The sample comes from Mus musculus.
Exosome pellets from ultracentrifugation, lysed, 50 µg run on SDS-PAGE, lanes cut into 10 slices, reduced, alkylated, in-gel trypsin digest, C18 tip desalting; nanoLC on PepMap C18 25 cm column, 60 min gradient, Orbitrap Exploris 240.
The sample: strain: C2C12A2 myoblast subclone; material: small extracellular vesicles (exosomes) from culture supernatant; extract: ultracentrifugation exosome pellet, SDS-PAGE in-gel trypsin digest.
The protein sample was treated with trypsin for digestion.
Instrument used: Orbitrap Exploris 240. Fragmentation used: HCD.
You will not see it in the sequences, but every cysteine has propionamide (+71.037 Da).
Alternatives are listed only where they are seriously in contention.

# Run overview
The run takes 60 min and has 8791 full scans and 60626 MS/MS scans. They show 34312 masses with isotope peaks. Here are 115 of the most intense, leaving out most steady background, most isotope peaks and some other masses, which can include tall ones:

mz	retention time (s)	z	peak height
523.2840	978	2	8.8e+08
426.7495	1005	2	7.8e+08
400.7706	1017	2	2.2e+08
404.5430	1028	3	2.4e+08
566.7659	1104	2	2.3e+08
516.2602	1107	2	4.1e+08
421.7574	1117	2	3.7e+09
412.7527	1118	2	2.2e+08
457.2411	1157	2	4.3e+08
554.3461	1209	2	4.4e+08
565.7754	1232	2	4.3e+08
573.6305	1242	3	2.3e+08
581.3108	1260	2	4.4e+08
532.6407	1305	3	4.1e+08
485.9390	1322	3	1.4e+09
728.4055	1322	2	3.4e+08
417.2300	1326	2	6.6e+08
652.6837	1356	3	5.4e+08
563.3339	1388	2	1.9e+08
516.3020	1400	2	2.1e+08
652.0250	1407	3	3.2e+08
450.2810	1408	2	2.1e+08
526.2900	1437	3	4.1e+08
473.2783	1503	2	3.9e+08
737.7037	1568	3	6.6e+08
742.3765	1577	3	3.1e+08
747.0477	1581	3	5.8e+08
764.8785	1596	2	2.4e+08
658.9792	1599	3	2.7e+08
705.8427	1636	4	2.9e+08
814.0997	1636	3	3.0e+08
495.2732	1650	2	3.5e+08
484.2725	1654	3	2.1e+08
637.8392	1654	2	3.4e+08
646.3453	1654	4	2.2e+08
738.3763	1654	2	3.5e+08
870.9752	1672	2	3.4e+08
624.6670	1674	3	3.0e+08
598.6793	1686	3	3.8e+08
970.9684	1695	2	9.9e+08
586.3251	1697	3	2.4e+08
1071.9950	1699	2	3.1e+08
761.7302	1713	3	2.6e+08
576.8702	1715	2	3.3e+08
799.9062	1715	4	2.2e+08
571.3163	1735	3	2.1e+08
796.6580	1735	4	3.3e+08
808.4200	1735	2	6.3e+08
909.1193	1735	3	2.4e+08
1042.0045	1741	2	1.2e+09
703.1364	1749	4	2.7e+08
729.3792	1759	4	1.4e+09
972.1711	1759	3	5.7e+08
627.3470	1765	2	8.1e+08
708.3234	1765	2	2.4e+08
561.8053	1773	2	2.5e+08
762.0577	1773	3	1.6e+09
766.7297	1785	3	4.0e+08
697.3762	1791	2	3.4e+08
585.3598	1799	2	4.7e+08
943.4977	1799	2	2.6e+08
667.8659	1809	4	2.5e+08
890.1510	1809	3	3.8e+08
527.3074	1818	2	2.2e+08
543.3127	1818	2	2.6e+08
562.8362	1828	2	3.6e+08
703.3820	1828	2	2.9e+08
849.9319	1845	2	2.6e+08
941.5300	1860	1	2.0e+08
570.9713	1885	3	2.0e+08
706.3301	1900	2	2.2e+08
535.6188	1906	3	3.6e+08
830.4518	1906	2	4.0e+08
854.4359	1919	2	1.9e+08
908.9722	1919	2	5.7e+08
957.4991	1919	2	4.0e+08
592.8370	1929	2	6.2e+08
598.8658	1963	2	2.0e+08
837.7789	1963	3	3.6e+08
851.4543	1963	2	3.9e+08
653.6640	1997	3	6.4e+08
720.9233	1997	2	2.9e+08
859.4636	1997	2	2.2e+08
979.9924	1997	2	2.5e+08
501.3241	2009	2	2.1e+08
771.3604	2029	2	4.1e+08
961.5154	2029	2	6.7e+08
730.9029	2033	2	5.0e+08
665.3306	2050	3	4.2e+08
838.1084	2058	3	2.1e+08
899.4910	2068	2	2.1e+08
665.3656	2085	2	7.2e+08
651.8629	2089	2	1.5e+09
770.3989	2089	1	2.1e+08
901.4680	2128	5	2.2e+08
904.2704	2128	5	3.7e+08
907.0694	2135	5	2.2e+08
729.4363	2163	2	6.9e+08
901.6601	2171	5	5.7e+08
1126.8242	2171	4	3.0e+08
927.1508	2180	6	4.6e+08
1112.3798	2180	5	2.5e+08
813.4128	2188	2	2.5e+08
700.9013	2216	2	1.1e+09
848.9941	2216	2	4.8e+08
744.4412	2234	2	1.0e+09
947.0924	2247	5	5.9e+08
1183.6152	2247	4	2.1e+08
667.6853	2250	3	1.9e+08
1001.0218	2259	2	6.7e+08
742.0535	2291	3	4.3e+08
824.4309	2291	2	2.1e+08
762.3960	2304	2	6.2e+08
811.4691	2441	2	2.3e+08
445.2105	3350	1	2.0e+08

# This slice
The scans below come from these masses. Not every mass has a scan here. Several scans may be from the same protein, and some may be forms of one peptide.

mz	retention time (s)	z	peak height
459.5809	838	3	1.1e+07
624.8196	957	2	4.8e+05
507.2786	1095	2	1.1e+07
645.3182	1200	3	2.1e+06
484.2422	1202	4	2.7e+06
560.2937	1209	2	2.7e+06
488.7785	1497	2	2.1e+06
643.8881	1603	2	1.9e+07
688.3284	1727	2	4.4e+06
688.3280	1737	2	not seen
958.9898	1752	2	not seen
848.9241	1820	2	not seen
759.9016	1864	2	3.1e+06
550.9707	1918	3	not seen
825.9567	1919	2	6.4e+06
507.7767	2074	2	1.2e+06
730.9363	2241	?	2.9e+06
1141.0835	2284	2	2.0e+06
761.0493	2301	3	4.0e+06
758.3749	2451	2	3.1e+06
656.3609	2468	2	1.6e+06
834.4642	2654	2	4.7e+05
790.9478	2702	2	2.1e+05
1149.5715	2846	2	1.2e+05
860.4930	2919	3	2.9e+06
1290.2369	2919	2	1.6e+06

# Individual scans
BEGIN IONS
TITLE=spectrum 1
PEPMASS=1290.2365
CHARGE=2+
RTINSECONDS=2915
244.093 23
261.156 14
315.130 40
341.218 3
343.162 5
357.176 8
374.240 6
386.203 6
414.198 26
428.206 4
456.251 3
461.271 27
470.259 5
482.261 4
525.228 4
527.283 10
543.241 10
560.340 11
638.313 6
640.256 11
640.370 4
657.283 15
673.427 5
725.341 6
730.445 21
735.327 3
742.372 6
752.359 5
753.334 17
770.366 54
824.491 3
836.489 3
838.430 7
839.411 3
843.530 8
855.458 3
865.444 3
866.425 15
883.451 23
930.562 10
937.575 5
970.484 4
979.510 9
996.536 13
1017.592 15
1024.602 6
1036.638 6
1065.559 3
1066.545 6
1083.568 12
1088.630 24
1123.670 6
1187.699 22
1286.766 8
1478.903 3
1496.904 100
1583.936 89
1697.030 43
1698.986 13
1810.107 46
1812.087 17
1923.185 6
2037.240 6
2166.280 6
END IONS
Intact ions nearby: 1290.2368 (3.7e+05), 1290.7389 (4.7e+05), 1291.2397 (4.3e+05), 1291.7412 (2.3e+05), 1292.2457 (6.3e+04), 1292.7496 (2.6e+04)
Leading candidate: DQAVENILLSPLVVASSLGLVSLGGK 0.99
Peak assignments: y16+ 1496.904; y17+ 1583.936; b7+ 770.366; y19+ 1810.107; y18+ 1697.030; b3+ 315.130; y5+ 461.271; b4+ 414.198; y12+ 1088.630; b8+ 883.451; b2+ 244.093; y13+ 1187.699; y8+ 730.445; b7-NH3+ 753.334; b8-NH3+ 866.425; y11+ 1017.592; b6+ 657.283; y3+ 261.156; b9+ 996.536; b10+ 1083.568; y6+ 560.340; b6-NH3+ 640.256; b5+ 543.241; y10+ 930.562; b9-NH3+ 979.510; y9+ 843.530; y14+ 1286.766; int ENI 357.176; y22+ 2166.280; b10-NH3+ 1066.545; y21+ 2037.240; a7+ 742.372; y4+ 374.240; a4+ 386.203; y20+ 1923.185; int VEN 343.162; b7-H2O+ 752.359; int ENIL 470.259; y7+ 673.427; b5-H2O+ 525.228; int NIL 341.218; b8-H2O+ 865.444; b10-H2O+ 1065.559; y16-H2O+ 1478.903; a8+ 855.458

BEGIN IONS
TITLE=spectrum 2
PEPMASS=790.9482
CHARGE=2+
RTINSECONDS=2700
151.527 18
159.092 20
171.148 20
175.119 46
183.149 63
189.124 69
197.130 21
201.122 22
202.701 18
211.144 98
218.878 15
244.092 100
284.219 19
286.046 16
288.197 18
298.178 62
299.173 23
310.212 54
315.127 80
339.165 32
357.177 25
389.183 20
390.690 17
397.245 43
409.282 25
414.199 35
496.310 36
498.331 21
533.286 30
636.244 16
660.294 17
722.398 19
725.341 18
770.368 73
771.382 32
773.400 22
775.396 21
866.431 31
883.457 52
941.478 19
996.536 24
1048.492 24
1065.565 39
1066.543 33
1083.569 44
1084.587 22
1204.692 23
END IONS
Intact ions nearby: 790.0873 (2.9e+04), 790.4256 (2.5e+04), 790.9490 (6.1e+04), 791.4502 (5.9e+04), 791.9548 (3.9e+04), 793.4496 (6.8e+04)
Against scan 1, this peptide measures about 998.58 Da lighter. The peaks in common include that scan's b2+, b3+, b4+, b7+, b8+, b9+ and b10+. Moved by the same mass: that scan's y13+ to 189.124 (y2+ here), y14+ to 288.197 (y3+ here), y16+ to 498.331 (y5+ here).
Leading candidate: DQAVENILLSPLVVA 0.99
Peak assignments: b2+ 244.092; b3+ 315.127; b7+ 770.368; y2+ 189.124; int LSP 298.178; int PLV 310.212; b8+ 883.457; b10+ 1083.569; int SPLV 397.245; b10-H2O+ 1065.565; b4+ 414.199; b10-NH3+ 1066.543; int ENI-H2O 339.165; b8-NH3+ 866.431; int PLVV 409.282; int ENI 357.177; b9+ 996.536; int QAV 299.173; y5+ 498.331; y3+ 288.197

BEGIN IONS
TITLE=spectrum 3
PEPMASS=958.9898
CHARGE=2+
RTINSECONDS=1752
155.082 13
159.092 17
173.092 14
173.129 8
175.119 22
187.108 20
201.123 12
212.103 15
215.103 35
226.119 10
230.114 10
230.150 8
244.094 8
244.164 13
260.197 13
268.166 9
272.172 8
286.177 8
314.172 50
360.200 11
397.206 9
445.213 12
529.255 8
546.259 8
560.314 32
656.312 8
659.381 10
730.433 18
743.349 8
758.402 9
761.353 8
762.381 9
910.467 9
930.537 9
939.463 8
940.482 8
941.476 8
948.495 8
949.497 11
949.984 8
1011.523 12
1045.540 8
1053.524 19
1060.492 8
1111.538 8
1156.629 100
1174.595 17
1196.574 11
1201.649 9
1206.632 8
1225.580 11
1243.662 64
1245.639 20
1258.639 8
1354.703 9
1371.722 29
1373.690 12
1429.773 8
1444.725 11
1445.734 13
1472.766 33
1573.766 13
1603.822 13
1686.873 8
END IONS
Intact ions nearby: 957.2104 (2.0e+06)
Leading candidate: TKLEAQAYTAYLSGMLR picked at isotope +1 0.75
Peak assignments: y1+ 175.119; y11+ 1245.639; y10+ 1174.595; y13+ 13C 1445.734; y14+ 1573.766; y9+ 1011.523; y12+ 1373.690; p-H2O++ 949.497; y13+ 1444.725; p-NH3++ 949.984; b2+ 230.150; y15+ 1686.873

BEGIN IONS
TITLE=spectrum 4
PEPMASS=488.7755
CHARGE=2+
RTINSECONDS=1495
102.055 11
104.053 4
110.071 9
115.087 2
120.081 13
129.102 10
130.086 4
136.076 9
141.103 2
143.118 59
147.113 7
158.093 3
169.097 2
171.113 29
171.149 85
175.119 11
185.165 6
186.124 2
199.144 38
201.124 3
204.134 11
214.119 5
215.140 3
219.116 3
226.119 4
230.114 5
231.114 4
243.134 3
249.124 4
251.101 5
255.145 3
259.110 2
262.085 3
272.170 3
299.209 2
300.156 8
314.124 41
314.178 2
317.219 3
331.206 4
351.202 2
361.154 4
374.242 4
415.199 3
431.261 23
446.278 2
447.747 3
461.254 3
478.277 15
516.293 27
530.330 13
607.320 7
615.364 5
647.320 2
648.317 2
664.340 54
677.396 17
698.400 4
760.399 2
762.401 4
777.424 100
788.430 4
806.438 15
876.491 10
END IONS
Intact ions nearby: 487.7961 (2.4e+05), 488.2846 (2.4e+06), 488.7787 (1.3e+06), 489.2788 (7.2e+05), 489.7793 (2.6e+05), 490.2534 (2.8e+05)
Leading candidate: (+42.01)-KEFILER 0.40; alternatively (+42.01)-KEFLLER 0.40; alternatively K(+42.01)EFILER 0.20
Peak assignments for the first candidate: a1+ 143.118; b1+ 171.113; y5+ 677.396; y6+ 806.438; imm. F 120.081; y4+ 530.330; imm. E 102.055; y1+ 175.119; b2+ 300.156; y6-H2O+ 788.430; int FIL 374.242; y1-NH3+ 158.093
Likely co-fragmented peptide: VVLGEFGVR (2+), giving b2+ 199.144; y3+ 331.206; y4+ 478.277; y5+ 607.320; y6+ 664.340; y7+ 777.424; y8+ 876.491

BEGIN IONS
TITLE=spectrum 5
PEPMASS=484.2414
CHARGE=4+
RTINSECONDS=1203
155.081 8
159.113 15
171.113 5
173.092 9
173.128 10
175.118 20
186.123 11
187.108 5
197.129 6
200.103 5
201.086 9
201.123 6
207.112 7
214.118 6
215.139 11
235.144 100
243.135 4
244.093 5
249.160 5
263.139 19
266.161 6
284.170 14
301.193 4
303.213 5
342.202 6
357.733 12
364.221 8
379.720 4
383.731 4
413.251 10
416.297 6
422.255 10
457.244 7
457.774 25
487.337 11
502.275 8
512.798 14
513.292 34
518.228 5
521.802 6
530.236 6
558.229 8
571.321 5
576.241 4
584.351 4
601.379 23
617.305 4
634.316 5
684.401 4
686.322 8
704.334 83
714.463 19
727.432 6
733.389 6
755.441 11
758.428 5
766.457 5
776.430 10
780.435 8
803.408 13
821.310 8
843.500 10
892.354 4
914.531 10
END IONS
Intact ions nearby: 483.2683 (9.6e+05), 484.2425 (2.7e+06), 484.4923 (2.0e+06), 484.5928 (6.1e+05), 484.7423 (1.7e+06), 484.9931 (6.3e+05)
Leading candidate: MKEEMDGAQAELNALKR 0.99
Peak assignments: y9-NH3++ 513.292; y8++ 457.774; y5+ 601.379; y1+ 175.118; y6+ 714.463; y9-H2O++ 512.798; y6++ 357.733; y4+ 487.337; y7-H2O++ 413.251; y8+ 914.531; y7+ 843.500; y7++ 422.255; b7+ 821.310; y3+ 416.297; y9++ 521.802; b4+ 518.228; y2+ 303.213; int DGA 244.093; b8+ 892.354; y5++ 301.193; y5-NH3+ 584.351

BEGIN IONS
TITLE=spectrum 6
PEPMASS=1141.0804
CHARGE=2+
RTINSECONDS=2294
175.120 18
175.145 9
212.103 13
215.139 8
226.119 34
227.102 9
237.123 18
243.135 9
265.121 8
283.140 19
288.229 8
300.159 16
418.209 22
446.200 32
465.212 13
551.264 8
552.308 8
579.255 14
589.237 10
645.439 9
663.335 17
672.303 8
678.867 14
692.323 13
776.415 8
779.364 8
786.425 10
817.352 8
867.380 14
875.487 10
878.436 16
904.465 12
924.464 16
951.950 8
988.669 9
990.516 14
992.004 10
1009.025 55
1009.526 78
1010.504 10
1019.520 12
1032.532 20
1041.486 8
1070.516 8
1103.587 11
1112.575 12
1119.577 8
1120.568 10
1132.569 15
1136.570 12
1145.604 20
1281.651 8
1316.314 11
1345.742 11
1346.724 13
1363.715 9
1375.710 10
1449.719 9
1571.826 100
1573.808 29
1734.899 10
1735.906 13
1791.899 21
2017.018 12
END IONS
Leading candidate: TYPQGYPESLIQQLGHFFR 0.90
Peak assignments: y13+ 1571.826; y17++ 13C 1009.526; y17++ 1009.025; int YPQG 446.200; y15+ 1791.899; y9+ 1145.604; y8+ 1032.532; int PQG 283.140; a2+ 237.123; y1+ 175.120; y5+ 663.335; p-NH3++ 1132.569; y14+ 13C 1735.906; y17+ 2017.018; y7+ 904.465; y11+ 1345.742; y13++ 786.425; y14+ 1734.899; b2+ 265.121; y6+ 776.415

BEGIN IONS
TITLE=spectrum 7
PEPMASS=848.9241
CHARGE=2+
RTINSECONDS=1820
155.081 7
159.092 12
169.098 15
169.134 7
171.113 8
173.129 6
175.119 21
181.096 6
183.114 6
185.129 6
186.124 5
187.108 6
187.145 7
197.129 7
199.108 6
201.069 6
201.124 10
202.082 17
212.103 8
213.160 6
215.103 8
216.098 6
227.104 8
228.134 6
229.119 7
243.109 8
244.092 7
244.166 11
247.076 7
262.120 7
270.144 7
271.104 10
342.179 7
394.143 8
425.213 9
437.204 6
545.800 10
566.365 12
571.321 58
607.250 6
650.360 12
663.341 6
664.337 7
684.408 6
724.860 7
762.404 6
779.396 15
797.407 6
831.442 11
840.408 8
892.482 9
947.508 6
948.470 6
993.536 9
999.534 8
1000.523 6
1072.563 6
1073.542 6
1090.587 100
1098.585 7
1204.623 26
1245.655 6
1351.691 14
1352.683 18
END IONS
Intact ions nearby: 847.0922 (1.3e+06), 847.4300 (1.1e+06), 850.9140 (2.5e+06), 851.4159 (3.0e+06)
Leading candidate: VN(+0.98)MFNPTLEAQYIR 0.98
Peak assignments: y9+ 1090.587; y10+ 1204.623; y1+ 175.119; y11+ 13C 1352.683; y6+ 779.396; y11+ 1351.691; y5+ 650.360; y9++ 545.800; y7+ 892.482; y8+ 993.536; b2+ 215.103; p-NH3++ 840.408; int N(+0.98)MF 394.143; y9-NH3+ 1073.542; b5+ 607.250; a2+ 187.108; y9-H2O+ 1072.563

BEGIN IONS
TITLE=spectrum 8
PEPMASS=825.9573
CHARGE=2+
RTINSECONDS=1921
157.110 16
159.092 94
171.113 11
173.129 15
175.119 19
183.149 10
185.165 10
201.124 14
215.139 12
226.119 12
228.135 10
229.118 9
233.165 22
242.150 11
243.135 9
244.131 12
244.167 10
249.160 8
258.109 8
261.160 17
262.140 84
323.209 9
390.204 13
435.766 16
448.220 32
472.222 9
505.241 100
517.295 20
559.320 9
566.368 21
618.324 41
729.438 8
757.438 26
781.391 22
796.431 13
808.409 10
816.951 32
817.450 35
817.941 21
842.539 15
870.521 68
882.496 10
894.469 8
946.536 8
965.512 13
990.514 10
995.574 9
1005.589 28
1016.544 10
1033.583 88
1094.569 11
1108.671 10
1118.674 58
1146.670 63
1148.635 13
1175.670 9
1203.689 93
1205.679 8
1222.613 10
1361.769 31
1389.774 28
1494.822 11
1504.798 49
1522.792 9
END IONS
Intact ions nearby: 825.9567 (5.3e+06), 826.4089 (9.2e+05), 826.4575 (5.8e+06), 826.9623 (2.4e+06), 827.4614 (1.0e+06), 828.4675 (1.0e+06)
Leading candidate: RPFGVSLLYIGWDK 0.90
Peak assignments: y4+ 505.241; imm. W 159.092; b11+ 1203.689; b9+ 1033.583; y2+ 262.140; b8+ 870.521; b10+ 1146.670; a10+ 1118.674; b13+ 1504.798; y5+ 618.324; p-NH3++ 817.450; p-H2O++ 816.951; y3+ 448.220; a12+ 1361.769; a9+ 1005.589; b12+ 1389.774; b7+ 757.438; y6+ 781.391; b9++ 517.295; b8++ 435.766; int SL-CO 173.129; int SL 201.124; y2-H2O+ 244.131; int IG 171.113; int IGWD 472.222; a7+ 729.438; y7+ 894.469

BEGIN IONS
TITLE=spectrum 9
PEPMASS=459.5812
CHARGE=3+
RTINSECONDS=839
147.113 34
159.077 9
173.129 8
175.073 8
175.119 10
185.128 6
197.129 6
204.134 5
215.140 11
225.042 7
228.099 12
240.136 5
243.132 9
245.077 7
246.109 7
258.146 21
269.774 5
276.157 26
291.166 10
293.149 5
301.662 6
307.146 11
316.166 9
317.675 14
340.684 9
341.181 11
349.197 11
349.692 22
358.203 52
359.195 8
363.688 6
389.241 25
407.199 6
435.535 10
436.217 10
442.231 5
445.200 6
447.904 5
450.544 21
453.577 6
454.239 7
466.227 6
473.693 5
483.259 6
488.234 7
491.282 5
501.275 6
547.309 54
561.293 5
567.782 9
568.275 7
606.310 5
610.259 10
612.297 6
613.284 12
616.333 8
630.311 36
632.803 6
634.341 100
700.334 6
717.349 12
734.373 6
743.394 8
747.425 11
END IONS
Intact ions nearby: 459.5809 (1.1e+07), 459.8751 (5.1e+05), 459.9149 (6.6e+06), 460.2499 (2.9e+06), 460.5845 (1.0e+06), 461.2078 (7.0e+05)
Leading candidate: KKDEELSSALEK 0.99
Peak assignments: y6+ 634.341; y5+ 547.309; b5+ 630.311; y1+ 147.113; y2+ 276.157; y3+ 389.241; y2-H2O+ 258.146; y6++ 317.675; b5-NH3+ 613.284; int SSA-H2O 228.099; y7+ 747.425; int EL-CO 215.140; b5-NH3++ 307.146; int EL 243.132; int SA 159.077; int LSSA 359.195; b6+ 743.394; int SS 175.073; y6-H2O+ 616.333; int DE 245.077; int SSA 246.109; p-H2O+++ 453.577; int AL 185.128; b4-H2O+ 483.259; b5-H2O+ 612.297; b6-NH3++ 363.688; b7-NH3++ 407.199

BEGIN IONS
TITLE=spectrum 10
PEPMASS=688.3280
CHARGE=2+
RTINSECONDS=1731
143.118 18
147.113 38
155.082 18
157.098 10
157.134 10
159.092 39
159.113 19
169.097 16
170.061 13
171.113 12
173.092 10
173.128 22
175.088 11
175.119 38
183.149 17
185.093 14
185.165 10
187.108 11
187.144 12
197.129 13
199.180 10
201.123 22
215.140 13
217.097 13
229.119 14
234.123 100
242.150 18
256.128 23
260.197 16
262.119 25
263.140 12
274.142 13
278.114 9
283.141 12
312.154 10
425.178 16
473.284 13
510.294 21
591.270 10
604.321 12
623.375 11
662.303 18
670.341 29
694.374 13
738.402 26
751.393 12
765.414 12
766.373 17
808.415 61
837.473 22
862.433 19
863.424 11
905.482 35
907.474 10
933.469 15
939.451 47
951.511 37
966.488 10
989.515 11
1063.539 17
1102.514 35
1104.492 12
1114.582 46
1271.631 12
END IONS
Leading candidate: SSVYMGFMGLQR 0.99
Peak assignments: y7+ 808.415; y8+ 939.451; y1+ 175.119; y9+ 1102.514; b3-H2O+ 256.128; b3+ 274.142; y4+ 473.284; y6+ 751.393; y5+ 604.321

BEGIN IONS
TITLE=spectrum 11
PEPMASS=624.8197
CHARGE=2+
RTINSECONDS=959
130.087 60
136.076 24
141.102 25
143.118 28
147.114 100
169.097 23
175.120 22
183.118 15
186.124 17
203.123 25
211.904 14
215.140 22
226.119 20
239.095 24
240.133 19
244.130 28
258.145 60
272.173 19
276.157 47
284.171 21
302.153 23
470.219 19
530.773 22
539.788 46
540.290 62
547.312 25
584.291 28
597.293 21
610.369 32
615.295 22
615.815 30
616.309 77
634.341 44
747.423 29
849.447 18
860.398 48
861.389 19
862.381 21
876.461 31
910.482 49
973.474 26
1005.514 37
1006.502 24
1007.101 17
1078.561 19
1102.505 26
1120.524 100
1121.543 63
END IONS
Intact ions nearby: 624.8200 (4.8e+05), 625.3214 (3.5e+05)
Relative to scan 9, the neutral mass is about 128.10 Da lighter. The peaks in common include that scan's y1+, y2+, y5+, y6+ and y7+. Shifted by that mass: that scan's b6+ to 615.295 (b5+ here).
Leading candidate: KDEELSSALEK 0.99
Peak assignments: y10+ 1120.524; y1+ 147.114; p-NH3++ 616.309; y2-H2O+ 258.145; y1-NH3+ 130.087; b8+ 860.398; y2+ 276.157; y6+ 634.341; y9+ 1005.514; y8+ 876.461; p-H2O++ 615.815; y7+ 747.423; b2+ 244.130; b9+ 973.474; b10+ 1102.505; y5+ 547.312; b5+ 615.295; b5-H2O+ 597.293; b2-H2O+ 226.119

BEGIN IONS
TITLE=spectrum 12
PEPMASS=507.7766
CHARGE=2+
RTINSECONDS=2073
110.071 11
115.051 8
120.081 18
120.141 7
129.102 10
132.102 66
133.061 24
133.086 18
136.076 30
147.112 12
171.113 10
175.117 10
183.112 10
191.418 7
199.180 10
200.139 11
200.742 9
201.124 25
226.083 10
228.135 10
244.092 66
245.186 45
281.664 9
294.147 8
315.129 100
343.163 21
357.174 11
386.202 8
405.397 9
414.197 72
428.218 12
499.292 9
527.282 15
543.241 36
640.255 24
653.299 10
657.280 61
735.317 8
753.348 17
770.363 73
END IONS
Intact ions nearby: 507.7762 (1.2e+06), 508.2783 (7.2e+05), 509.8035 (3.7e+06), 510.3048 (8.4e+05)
Against scan 2, the neutral mass is about 566.34 Da lighter. The peaks in common include that scan's b2+, b3+, b4+ and b7+.
Leading candidate: DQAVENILL 0.99
Peak assignments: b3+ 315.129; b7+ 770.363; b4+ 414.197; b2+ 244.092; y1+ 132.102; b6+ 657.280; y2+ 245.186; b5+ 543.241; b6-NH3+ 640.255; int VEN 343.163; b7-NH3+ 753.348; int NI-CO 200.139; int ENI 357.174; b2-H2O+ 226.083; int NI 228.135; int AV 171.113; a4+ 386.202

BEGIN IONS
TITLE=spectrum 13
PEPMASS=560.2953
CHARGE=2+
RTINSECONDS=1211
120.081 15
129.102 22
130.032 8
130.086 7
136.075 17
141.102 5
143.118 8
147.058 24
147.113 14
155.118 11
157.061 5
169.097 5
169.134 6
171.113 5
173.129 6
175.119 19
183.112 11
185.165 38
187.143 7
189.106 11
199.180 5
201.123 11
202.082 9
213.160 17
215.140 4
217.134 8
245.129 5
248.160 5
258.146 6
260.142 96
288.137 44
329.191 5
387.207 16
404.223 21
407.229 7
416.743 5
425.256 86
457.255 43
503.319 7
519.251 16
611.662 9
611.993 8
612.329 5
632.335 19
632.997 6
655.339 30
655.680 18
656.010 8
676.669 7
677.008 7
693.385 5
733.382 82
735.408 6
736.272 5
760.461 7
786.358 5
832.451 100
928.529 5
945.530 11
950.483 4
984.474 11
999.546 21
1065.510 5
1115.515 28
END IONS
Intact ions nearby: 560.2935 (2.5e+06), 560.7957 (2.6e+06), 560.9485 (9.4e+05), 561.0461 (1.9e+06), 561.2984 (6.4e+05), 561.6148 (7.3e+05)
Leading candidate: CLVTLDTQR 0.99
Peak assignments: y7+ 832.451; a2+ 260.142; y6+ 733.382; b2+ 288.137; int LV-CO 185.165; a1+ 147.058; y3+ 404.223; y5+ 632.335; y1+ 175.119; int LV 213.160; y4+ 519.251; b3+ 387.207; int VT-H2O 183.112; int VT 201.123; y8+ 945.530; int TL-CO 187.143; int VT-CO 173.129; int TL 215.140

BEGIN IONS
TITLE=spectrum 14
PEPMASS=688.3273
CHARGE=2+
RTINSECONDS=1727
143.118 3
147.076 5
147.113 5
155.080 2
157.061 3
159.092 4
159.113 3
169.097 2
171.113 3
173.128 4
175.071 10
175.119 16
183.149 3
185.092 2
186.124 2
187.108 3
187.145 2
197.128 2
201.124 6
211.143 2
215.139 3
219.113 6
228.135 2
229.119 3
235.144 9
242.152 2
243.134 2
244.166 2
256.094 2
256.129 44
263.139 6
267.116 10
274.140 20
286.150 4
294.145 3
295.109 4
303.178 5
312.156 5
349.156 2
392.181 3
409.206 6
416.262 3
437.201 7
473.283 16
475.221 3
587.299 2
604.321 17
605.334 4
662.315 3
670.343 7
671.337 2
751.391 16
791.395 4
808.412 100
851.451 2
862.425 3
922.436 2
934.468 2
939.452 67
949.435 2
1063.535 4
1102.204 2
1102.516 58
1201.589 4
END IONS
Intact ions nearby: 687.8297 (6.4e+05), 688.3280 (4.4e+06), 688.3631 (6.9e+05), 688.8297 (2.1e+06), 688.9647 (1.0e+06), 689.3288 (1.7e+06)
Same precursor as scan 10 and at about the same time. The peaks in common include scan 10's b3+, y1+, y4+, y5+, y6+, y7+, y8+ and y9+.
Leading candidate: SSVYMGFMGLQR 0.99
Peak assignments: y7+ 808.412; y8+ 939.452; y9+ 1102.516; b3-H2O+ 256.129; b3+ 274.140; y5+ 604.321; y1+ 175.119; y4+ 473.283; y6+ 751.391; b2+ 175.071; int YM-CO 267.116; int VY-CO 235.144; b4+ 437.201; int VY 263.139; a4+ 409.206; y2+ 303.178; a2+ 147.076; int YM 295.109; y10+ 1201.589; y2-NH3+ 286.150; int SV 187.108; b2-H2O+ 157.061; int GL-CO 143.118; int SV-CO 159.113; y3+ 416.262; int GL 171.113; y5-NH3+ 587.299; int LQ 242.152; int SV-H2O 169.097

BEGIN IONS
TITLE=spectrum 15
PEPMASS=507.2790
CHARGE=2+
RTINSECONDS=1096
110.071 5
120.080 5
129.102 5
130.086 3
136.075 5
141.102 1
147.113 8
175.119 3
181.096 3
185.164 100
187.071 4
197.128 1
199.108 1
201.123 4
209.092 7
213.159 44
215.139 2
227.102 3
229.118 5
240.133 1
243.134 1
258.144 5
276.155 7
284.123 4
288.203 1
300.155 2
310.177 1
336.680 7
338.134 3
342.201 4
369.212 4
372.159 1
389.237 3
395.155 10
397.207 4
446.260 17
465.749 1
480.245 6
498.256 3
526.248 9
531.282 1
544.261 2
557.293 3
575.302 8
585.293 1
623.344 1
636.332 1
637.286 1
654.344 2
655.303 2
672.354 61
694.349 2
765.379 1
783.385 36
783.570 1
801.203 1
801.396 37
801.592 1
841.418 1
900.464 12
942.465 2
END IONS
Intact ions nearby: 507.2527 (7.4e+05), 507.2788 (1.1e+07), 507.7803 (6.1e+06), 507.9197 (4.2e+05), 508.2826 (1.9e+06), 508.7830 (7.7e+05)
Leading candidate: LVEPEGLEK 0.99
Peak assignments: a2+ 185.164; y6+ 672.354; b2+ 213.159; y7+ 801.396; y7-H2O+ 783.385; y4+ 446.260; y8+ 900.464; int PEGLE 526.248; y1+ 147.113; y5+ 575.302; int EP-H2O 209.092; y6++ 336.680; y2+ 276.155; int VE 229.118; y1-H2O+ 129.102; y2-H2O+ 258.144; int VE-CO 201.123; int EG 187.071; int PEG 284.123; b3+ 342.201; int PEGL 397.207; int EP 227.102; y3+ 389.237; y1-NH3+ 130.086; y5-H2O+ 557.293; y6-H2O+ 654.344; int LE-CO 215.139; int EGL 300.155; int EP-CO 199.108; int LE 243.134

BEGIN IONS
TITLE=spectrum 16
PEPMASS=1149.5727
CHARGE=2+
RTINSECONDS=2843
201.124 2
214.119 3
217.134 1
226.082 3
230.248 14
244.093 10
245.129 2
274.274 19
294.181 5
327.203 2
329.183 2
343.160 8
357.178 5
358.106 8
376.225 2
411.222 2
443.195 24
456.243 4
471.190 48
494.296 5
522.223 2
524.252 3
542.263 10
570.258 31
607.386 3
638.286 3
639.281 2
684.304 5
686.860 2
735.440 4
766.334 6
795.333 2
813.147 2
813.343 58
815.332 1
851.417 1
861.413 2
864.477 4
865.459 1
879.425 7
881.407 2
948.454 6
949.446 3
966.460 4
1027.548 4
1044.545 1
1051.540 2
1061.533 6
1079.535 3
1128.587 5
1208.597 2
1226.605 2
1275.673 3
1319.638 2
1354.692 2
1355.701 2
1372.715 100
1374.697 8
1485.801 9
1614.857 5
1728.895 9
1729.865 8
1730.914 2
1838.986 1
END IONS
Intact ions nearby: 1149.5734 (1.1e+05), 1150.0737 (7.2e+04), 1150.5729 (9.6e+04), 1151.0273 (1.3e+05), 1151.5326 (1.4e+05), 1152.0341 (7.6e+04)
Leading candidate: (-17.03)-QMDLVNEIPFTYEQLSIFK 0.99
Peak assignments: y11+ 1372.715; b7+ 813.343; b4+ 471.190; b5+ 570.258; a4+ 443.195; a5+ 542.263; int NE 244.093; y12+ 1485.801; y14+ 1728.895; b3+ 358.106; int VNE 343.160; b6+ 684.304; int NEI 357.178; y9+ 1128.587; y13+ 1614.857; y4+ 494.296; y2+ 294.181; y6+ 735.440; y7+ 864.477; y8+ 1027.548; int LVNE 456.243; int PFTYE 638.286; y5+ 607.386; y10+ 1275.673; int NE-H2O 226.082; int VN 214.119; y11-NH3+ 1355.701; b7-H2O+ 795.333; int TYEQ 522.223; int PF 245.129; int LVN 327.203; y11-H2O+ 1354.692; y11++ 686.860; int QLS 329.183; int LS 201.124; int PF-CO 217.134

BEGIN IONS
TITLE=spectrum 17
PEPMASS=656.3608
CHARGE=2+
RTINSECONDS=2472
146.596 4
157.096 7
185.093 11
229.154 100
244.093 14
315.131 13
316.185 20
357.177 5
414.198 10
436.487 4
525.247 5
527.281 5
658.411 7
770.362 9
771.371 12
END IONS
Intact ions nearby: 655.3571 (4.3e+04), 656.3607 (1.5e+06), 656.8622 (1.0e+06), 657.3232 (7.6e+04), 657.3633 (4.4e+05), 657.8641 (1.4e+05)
Against scan 2, the neutral mass is about 269.17 Da lighter. Shared peaks include scan 2's b2+, b3+, b4+ and b7+. Moved by the same mass: that scan's y5+ to 229.154 (y2+ here).
Leading candidate: DQAVENILLSPL 0.99
Peak assignments: y2+ 229.154; y3+ 316.185; b2+ 244.093; b3+ 315.131; int SP 185.093; b4+ 414.198; b7+ 770.362; int SP-CO 157.096; int ENI 357.177

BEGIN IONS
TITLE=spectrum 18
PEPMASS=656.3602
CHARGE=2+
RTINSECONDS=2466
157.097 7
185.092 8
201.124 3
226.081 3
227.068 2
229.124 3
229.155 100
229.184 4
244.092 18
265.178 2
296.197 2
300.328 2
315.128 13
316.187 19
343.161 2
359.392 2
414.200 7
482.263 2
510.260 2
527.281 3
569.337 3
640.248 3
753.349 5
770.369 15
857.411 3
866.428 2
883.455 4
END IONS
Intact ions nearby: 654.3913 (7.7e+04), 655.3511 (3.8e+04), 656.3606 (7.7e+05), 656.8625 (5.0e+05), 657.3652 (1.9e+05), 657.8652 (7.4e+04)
The same precursor as scan 17 and at about the same time. The peaks in common include that scan's b2+, b3+, b4+, b7+, y2+ and y3+.
Leading candidate: DQAVENILLSPL 0.99
Peak assignments: y2+ 229.155; y3+ 316.187; b2+ 244.092; b7+ 770.369; b3+ 315.128; int SP 185.092; int SP-CO 157.097; b4+ 414.200; b7-NH3+ 753.349; b8+ 883.455; b2-H2O+ 226.081; int LS 201.124; b8-NH3+ 866.428; int VEN 343.161; b2-NH3+ 227.068

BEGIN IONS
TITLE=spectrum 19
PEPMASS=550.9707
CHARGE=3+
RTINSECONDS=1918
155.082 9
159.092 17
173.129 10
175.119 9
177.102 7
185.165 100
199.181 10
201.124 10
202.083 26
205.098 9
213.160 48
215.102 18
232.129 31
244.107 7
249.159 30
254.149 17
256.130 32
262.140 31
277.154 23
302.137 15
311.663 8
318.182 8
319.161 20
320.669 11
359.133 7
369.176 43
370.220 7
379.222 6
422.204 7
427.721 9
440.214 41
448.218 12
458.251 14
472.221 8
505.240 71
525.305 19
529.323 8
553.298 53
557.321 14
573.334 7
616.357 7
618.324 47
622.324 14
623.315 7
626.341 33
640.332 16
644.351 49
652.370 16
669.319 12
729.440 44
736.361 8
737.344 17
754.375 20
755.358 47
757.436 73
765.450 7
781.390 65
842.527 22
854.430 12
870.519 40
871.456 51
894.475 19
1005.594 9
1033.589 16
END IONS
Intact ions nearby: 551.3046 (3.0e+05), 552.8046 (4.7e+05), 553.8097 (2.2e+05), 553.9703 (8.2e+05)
The same neutral mass as scan 8, at another charge and at about the same time. The peaks in common include that scan's b8+, b9+, y2+, y3+, y4+, y5+, y6+ and y7+.
Leading candidate: RPFGVSLLYIGWDK 0.99
Peak assignments: b7+ 757.436; y4+ 505.240; y6+ 781.390; b6+ 644.351; y5+ 618.324; a7+ 729.440; b8+ 870.519; b6-H2O+ 626.341; y2+ 262.140; a8+ 842.527; y7+ 894.475; imm. W 159.092; b9+ 1033.589; b4+ 458.251; b5+ 557.321; y3+ 448.218; a9+ 1005.594; int IGWD 472.221; a5+ 529.323; a6+ 616.357; int GWD 359.133; b7-H2O++ 370.220; b7++ 379.222

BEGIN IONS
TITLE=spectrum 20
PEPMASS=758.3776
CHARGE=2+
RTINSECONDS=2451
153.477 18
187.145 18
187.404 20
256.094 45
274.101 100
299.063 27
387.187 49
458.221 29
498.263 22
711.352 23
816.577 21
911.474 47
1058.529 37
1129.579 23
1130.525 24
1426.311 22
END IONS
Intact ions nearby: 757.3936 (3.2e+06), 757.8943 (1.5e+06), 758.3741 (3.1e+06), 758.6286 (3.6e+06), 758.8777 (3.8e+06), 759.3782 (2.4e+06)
Leading candidate: (+27.99)-STGLAFSLYQAMAK 0.40
Peak assignments: b3+ 274.101; b4+ 387.187; y8+ 911.474; b3-H2O+ 256.094; y9+ 1058.529; b5+ 458.221; y6+ 711.352; y10+ 1129.579

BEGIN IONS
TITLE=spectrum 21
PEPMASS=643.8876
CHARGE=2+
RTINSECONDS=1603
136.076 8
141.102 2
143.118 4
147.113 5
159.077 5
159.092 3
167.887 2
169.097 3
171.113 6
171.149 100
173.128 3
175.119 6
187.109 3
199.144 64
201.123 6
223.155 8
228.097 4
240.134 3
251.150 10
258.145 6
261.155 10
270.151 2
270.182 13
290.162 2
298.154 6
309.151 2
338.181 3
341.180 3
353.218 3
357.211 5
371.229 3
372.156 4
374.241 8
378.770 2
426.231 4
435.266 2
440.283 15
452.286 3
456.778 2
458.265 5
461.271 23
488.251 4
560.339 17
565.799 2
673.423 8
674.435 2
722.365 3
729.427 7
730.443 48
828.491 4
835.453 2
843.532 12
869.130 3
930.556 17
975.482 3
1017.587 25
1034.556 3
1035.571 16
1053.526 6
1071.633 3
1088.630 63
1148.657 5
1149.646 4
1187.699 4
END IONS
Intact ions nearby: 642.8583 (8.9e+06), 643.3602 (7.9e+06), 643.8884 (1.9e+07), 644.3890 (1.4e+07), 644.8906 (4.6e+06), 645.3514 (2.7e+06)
Relative to scan 1, this peptide measures about 1292.70 Da lighter. The peaks in common include that scan's y6+, y7+, y8+, y9+, y10+, y11+, y12+ and y13+.
Leading candidate: VVASSLGLVSLGGK 0.99
Peak assignments: a2+ 171.149; b2+ 199.144; y12+ 1088.630; y8+ 730.443; y11+ 1017.587; y5+ 461.271; y6+ 560.339; y10+ 930.556; b3+ 270.182; y9+ 843.532; y3+ 261.155; y4+ 374.241; y7+ 673.423; int VA 171.113; int VAS 258.145; int SL 201.123; y1+ 147.113; int AS 159.077; b4+ 357.211; int VA-CO 143.118; y13+ 1187.699; b5-H2O+ 426.231; int VAS-H2O 240.134; int SL-CO 173.128; y2-NH3+ 187.109; int SLGL 371.229; y10-H2O++ 456.778

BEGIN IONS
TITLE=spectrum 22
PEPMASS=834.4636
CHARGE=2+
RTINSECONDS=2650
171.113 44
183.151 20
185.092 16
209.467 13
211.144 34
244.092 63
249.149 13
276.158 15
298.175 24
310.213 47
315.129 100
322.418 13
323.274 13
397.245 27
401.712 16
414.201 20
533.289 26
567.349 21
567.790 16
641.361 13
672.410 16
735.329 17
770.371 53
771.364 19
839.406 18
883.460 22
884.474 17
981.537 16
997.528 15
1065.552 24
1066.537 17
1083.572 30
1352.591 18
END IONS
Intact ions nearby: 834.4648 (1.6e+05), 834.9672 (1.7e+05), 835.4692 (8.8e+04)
Relative to scan 2, the neutral mass is about 87.03 Da heavier. Recurring here: that scan's b2+, b3+, b4+, b7+, b8+ and b10+. Shifted by that mass: scan 2's y2+ to 276.158 (y3+ here).
Leading candidate: DQAVENILLSPLVVAS 0.90
Peak assignments: b3+ 315.129; b2+ 244.092; b7+ 770.371; int PLV 310.213; int AV 171.113; int PL 211.144; b10+ 1083.572; int SPLV 397.245; b10-H2O+ 1065.552; int LSP 298.175; b8+ 883.460; y6-H2O+ 567.349; int PL-CO 183.151; b4+ 414.201; b10-NH3+ 1066.537; int SP 185.092; y3+ 276.158

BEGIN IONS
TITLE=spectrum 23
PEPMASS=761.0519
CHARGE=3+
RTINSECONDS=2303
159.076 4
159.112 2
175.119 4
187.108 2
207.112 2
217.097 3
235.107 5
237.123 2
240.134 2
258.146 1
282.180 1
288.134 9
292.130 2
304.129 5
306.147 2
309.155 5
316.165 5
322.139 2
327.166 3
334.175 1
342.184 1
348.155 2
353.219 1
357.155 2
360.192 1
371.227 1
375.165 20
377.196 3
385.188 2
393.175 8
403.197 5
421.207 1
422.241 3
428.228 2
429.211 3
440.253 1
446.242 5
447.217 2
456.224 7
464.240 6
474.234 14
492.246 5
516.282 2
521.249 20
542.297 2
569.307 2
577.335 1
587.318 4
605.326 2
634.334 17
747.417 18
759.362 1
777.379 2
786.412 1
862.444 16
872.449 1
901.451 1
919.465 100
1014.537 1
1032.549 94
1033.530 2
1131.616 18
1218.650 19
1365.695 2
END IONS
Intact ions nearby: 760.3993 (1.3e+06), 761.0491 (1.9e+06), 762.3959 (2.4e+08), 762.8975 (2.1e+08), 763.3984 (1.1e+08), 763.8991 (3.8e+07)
Same neutral mass as scan 6, in a different charge state and at about the same time. Recurring here: scan 6's y1+, y8+ and y13++.
Leading candidate: TYPQGYPESLIQQLGHFFR 0.60
Peak assignments: y8+ 1032.549; y1+ 175.119; a2+ 237.123; a3+ 334.175; y13++ 786.412

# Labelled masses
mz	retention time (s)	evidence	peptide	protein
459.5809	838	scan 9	KKDEELSSALEK	Tsg101
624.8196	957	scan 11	KDEELSSALEK	Tsg101
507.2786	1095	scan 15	LVEPEGLEK	-
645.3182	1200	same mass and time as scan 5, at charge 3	MKEEMDGAQAELNALKR	Tsg101
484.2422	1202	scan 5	MKEEMDGAQAELNALKR	Tsg101
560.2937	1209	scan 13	CLVTLDTQR	Mfge8
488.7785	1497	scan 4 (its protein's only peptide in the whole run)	(+42.01)-KEFILER (site uncertain)	Zfp781a (rests on one peptide)
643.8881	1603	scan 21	VVASSLGLVSLGGK	Serpinh1
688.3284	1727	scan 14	SSVYMGFMGLQR	Mfge8
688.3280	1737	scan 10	SSVYMGFMGLQR	Mfge8
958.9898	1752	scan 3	TKLEAQAYTAYLSGMLR picked at isotope +1 (uncertain)	Srp68, if the peptide is right
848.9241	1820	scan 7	VN(+0.98)MFNPTLEAQYIR	a variant or close relative of Mfge8
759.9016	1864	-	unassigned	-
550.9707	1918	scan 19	RPFGVSLLYIGWDK	Psma4
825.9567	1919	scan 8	RPFGVSLLYIGWDK	Psma4
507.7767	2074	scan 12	DQAVENILL	Serpinh1
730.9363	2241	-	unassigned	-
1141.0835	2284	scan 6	TYPQGYPESLIQQLGHFFR	Msln
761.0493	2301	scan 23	TYPQGYPESLIQQLGHFFR (uncertain)	Msln, if the peptide is right
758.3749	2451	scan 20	(+27.99)-STGLAFSLYQAMAK (only a guess)	Serpinh1, if the peptide is right
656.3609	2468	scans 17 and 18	DQAVENILLSPL	Serpinh1
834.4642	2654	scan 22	DQAVENILLSPLVVAS	Serpinh1
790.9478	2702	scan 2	DQAVENILLSPLVVA	Serpinh1
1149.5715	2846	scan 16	(-17.03)-QMDLVNEIPFTYEQLSIFK	Msln
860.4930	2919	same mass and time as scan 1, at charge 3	DQAVENILLSPLVVASSLGLVSLGGK	Serpinh1
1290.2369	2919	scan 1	DQAVENILLSPLVVASSLGLVSLGGK	Serpinh1

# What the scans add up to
- Scans 1, 2, 12, 17, 18, 21 and 22: 6 peptides of Serpin H1 (Serpinh1, P19324). These scans cover residues 60-85 of its 417 residues. Scan 20 may belong here too.
- Scans 5, 9 and 11: 3 peptides of Tumor susceptibility gene 101 protein (Tsg101, Q61187). These scans cover residues 243-259 and 294-305 of its 391 residues.
- Scans 6 and 16: 2 peptides of Mesothelin (Msln, Q61468). These scans cover residues 337-355 and 361-379 of its 625 residues. Scan 23 may belong here too.
- Scans 7, 10, 13 and 14: 3 peptides of Lactadherin (Mfge8, P21956) or of its close relatives.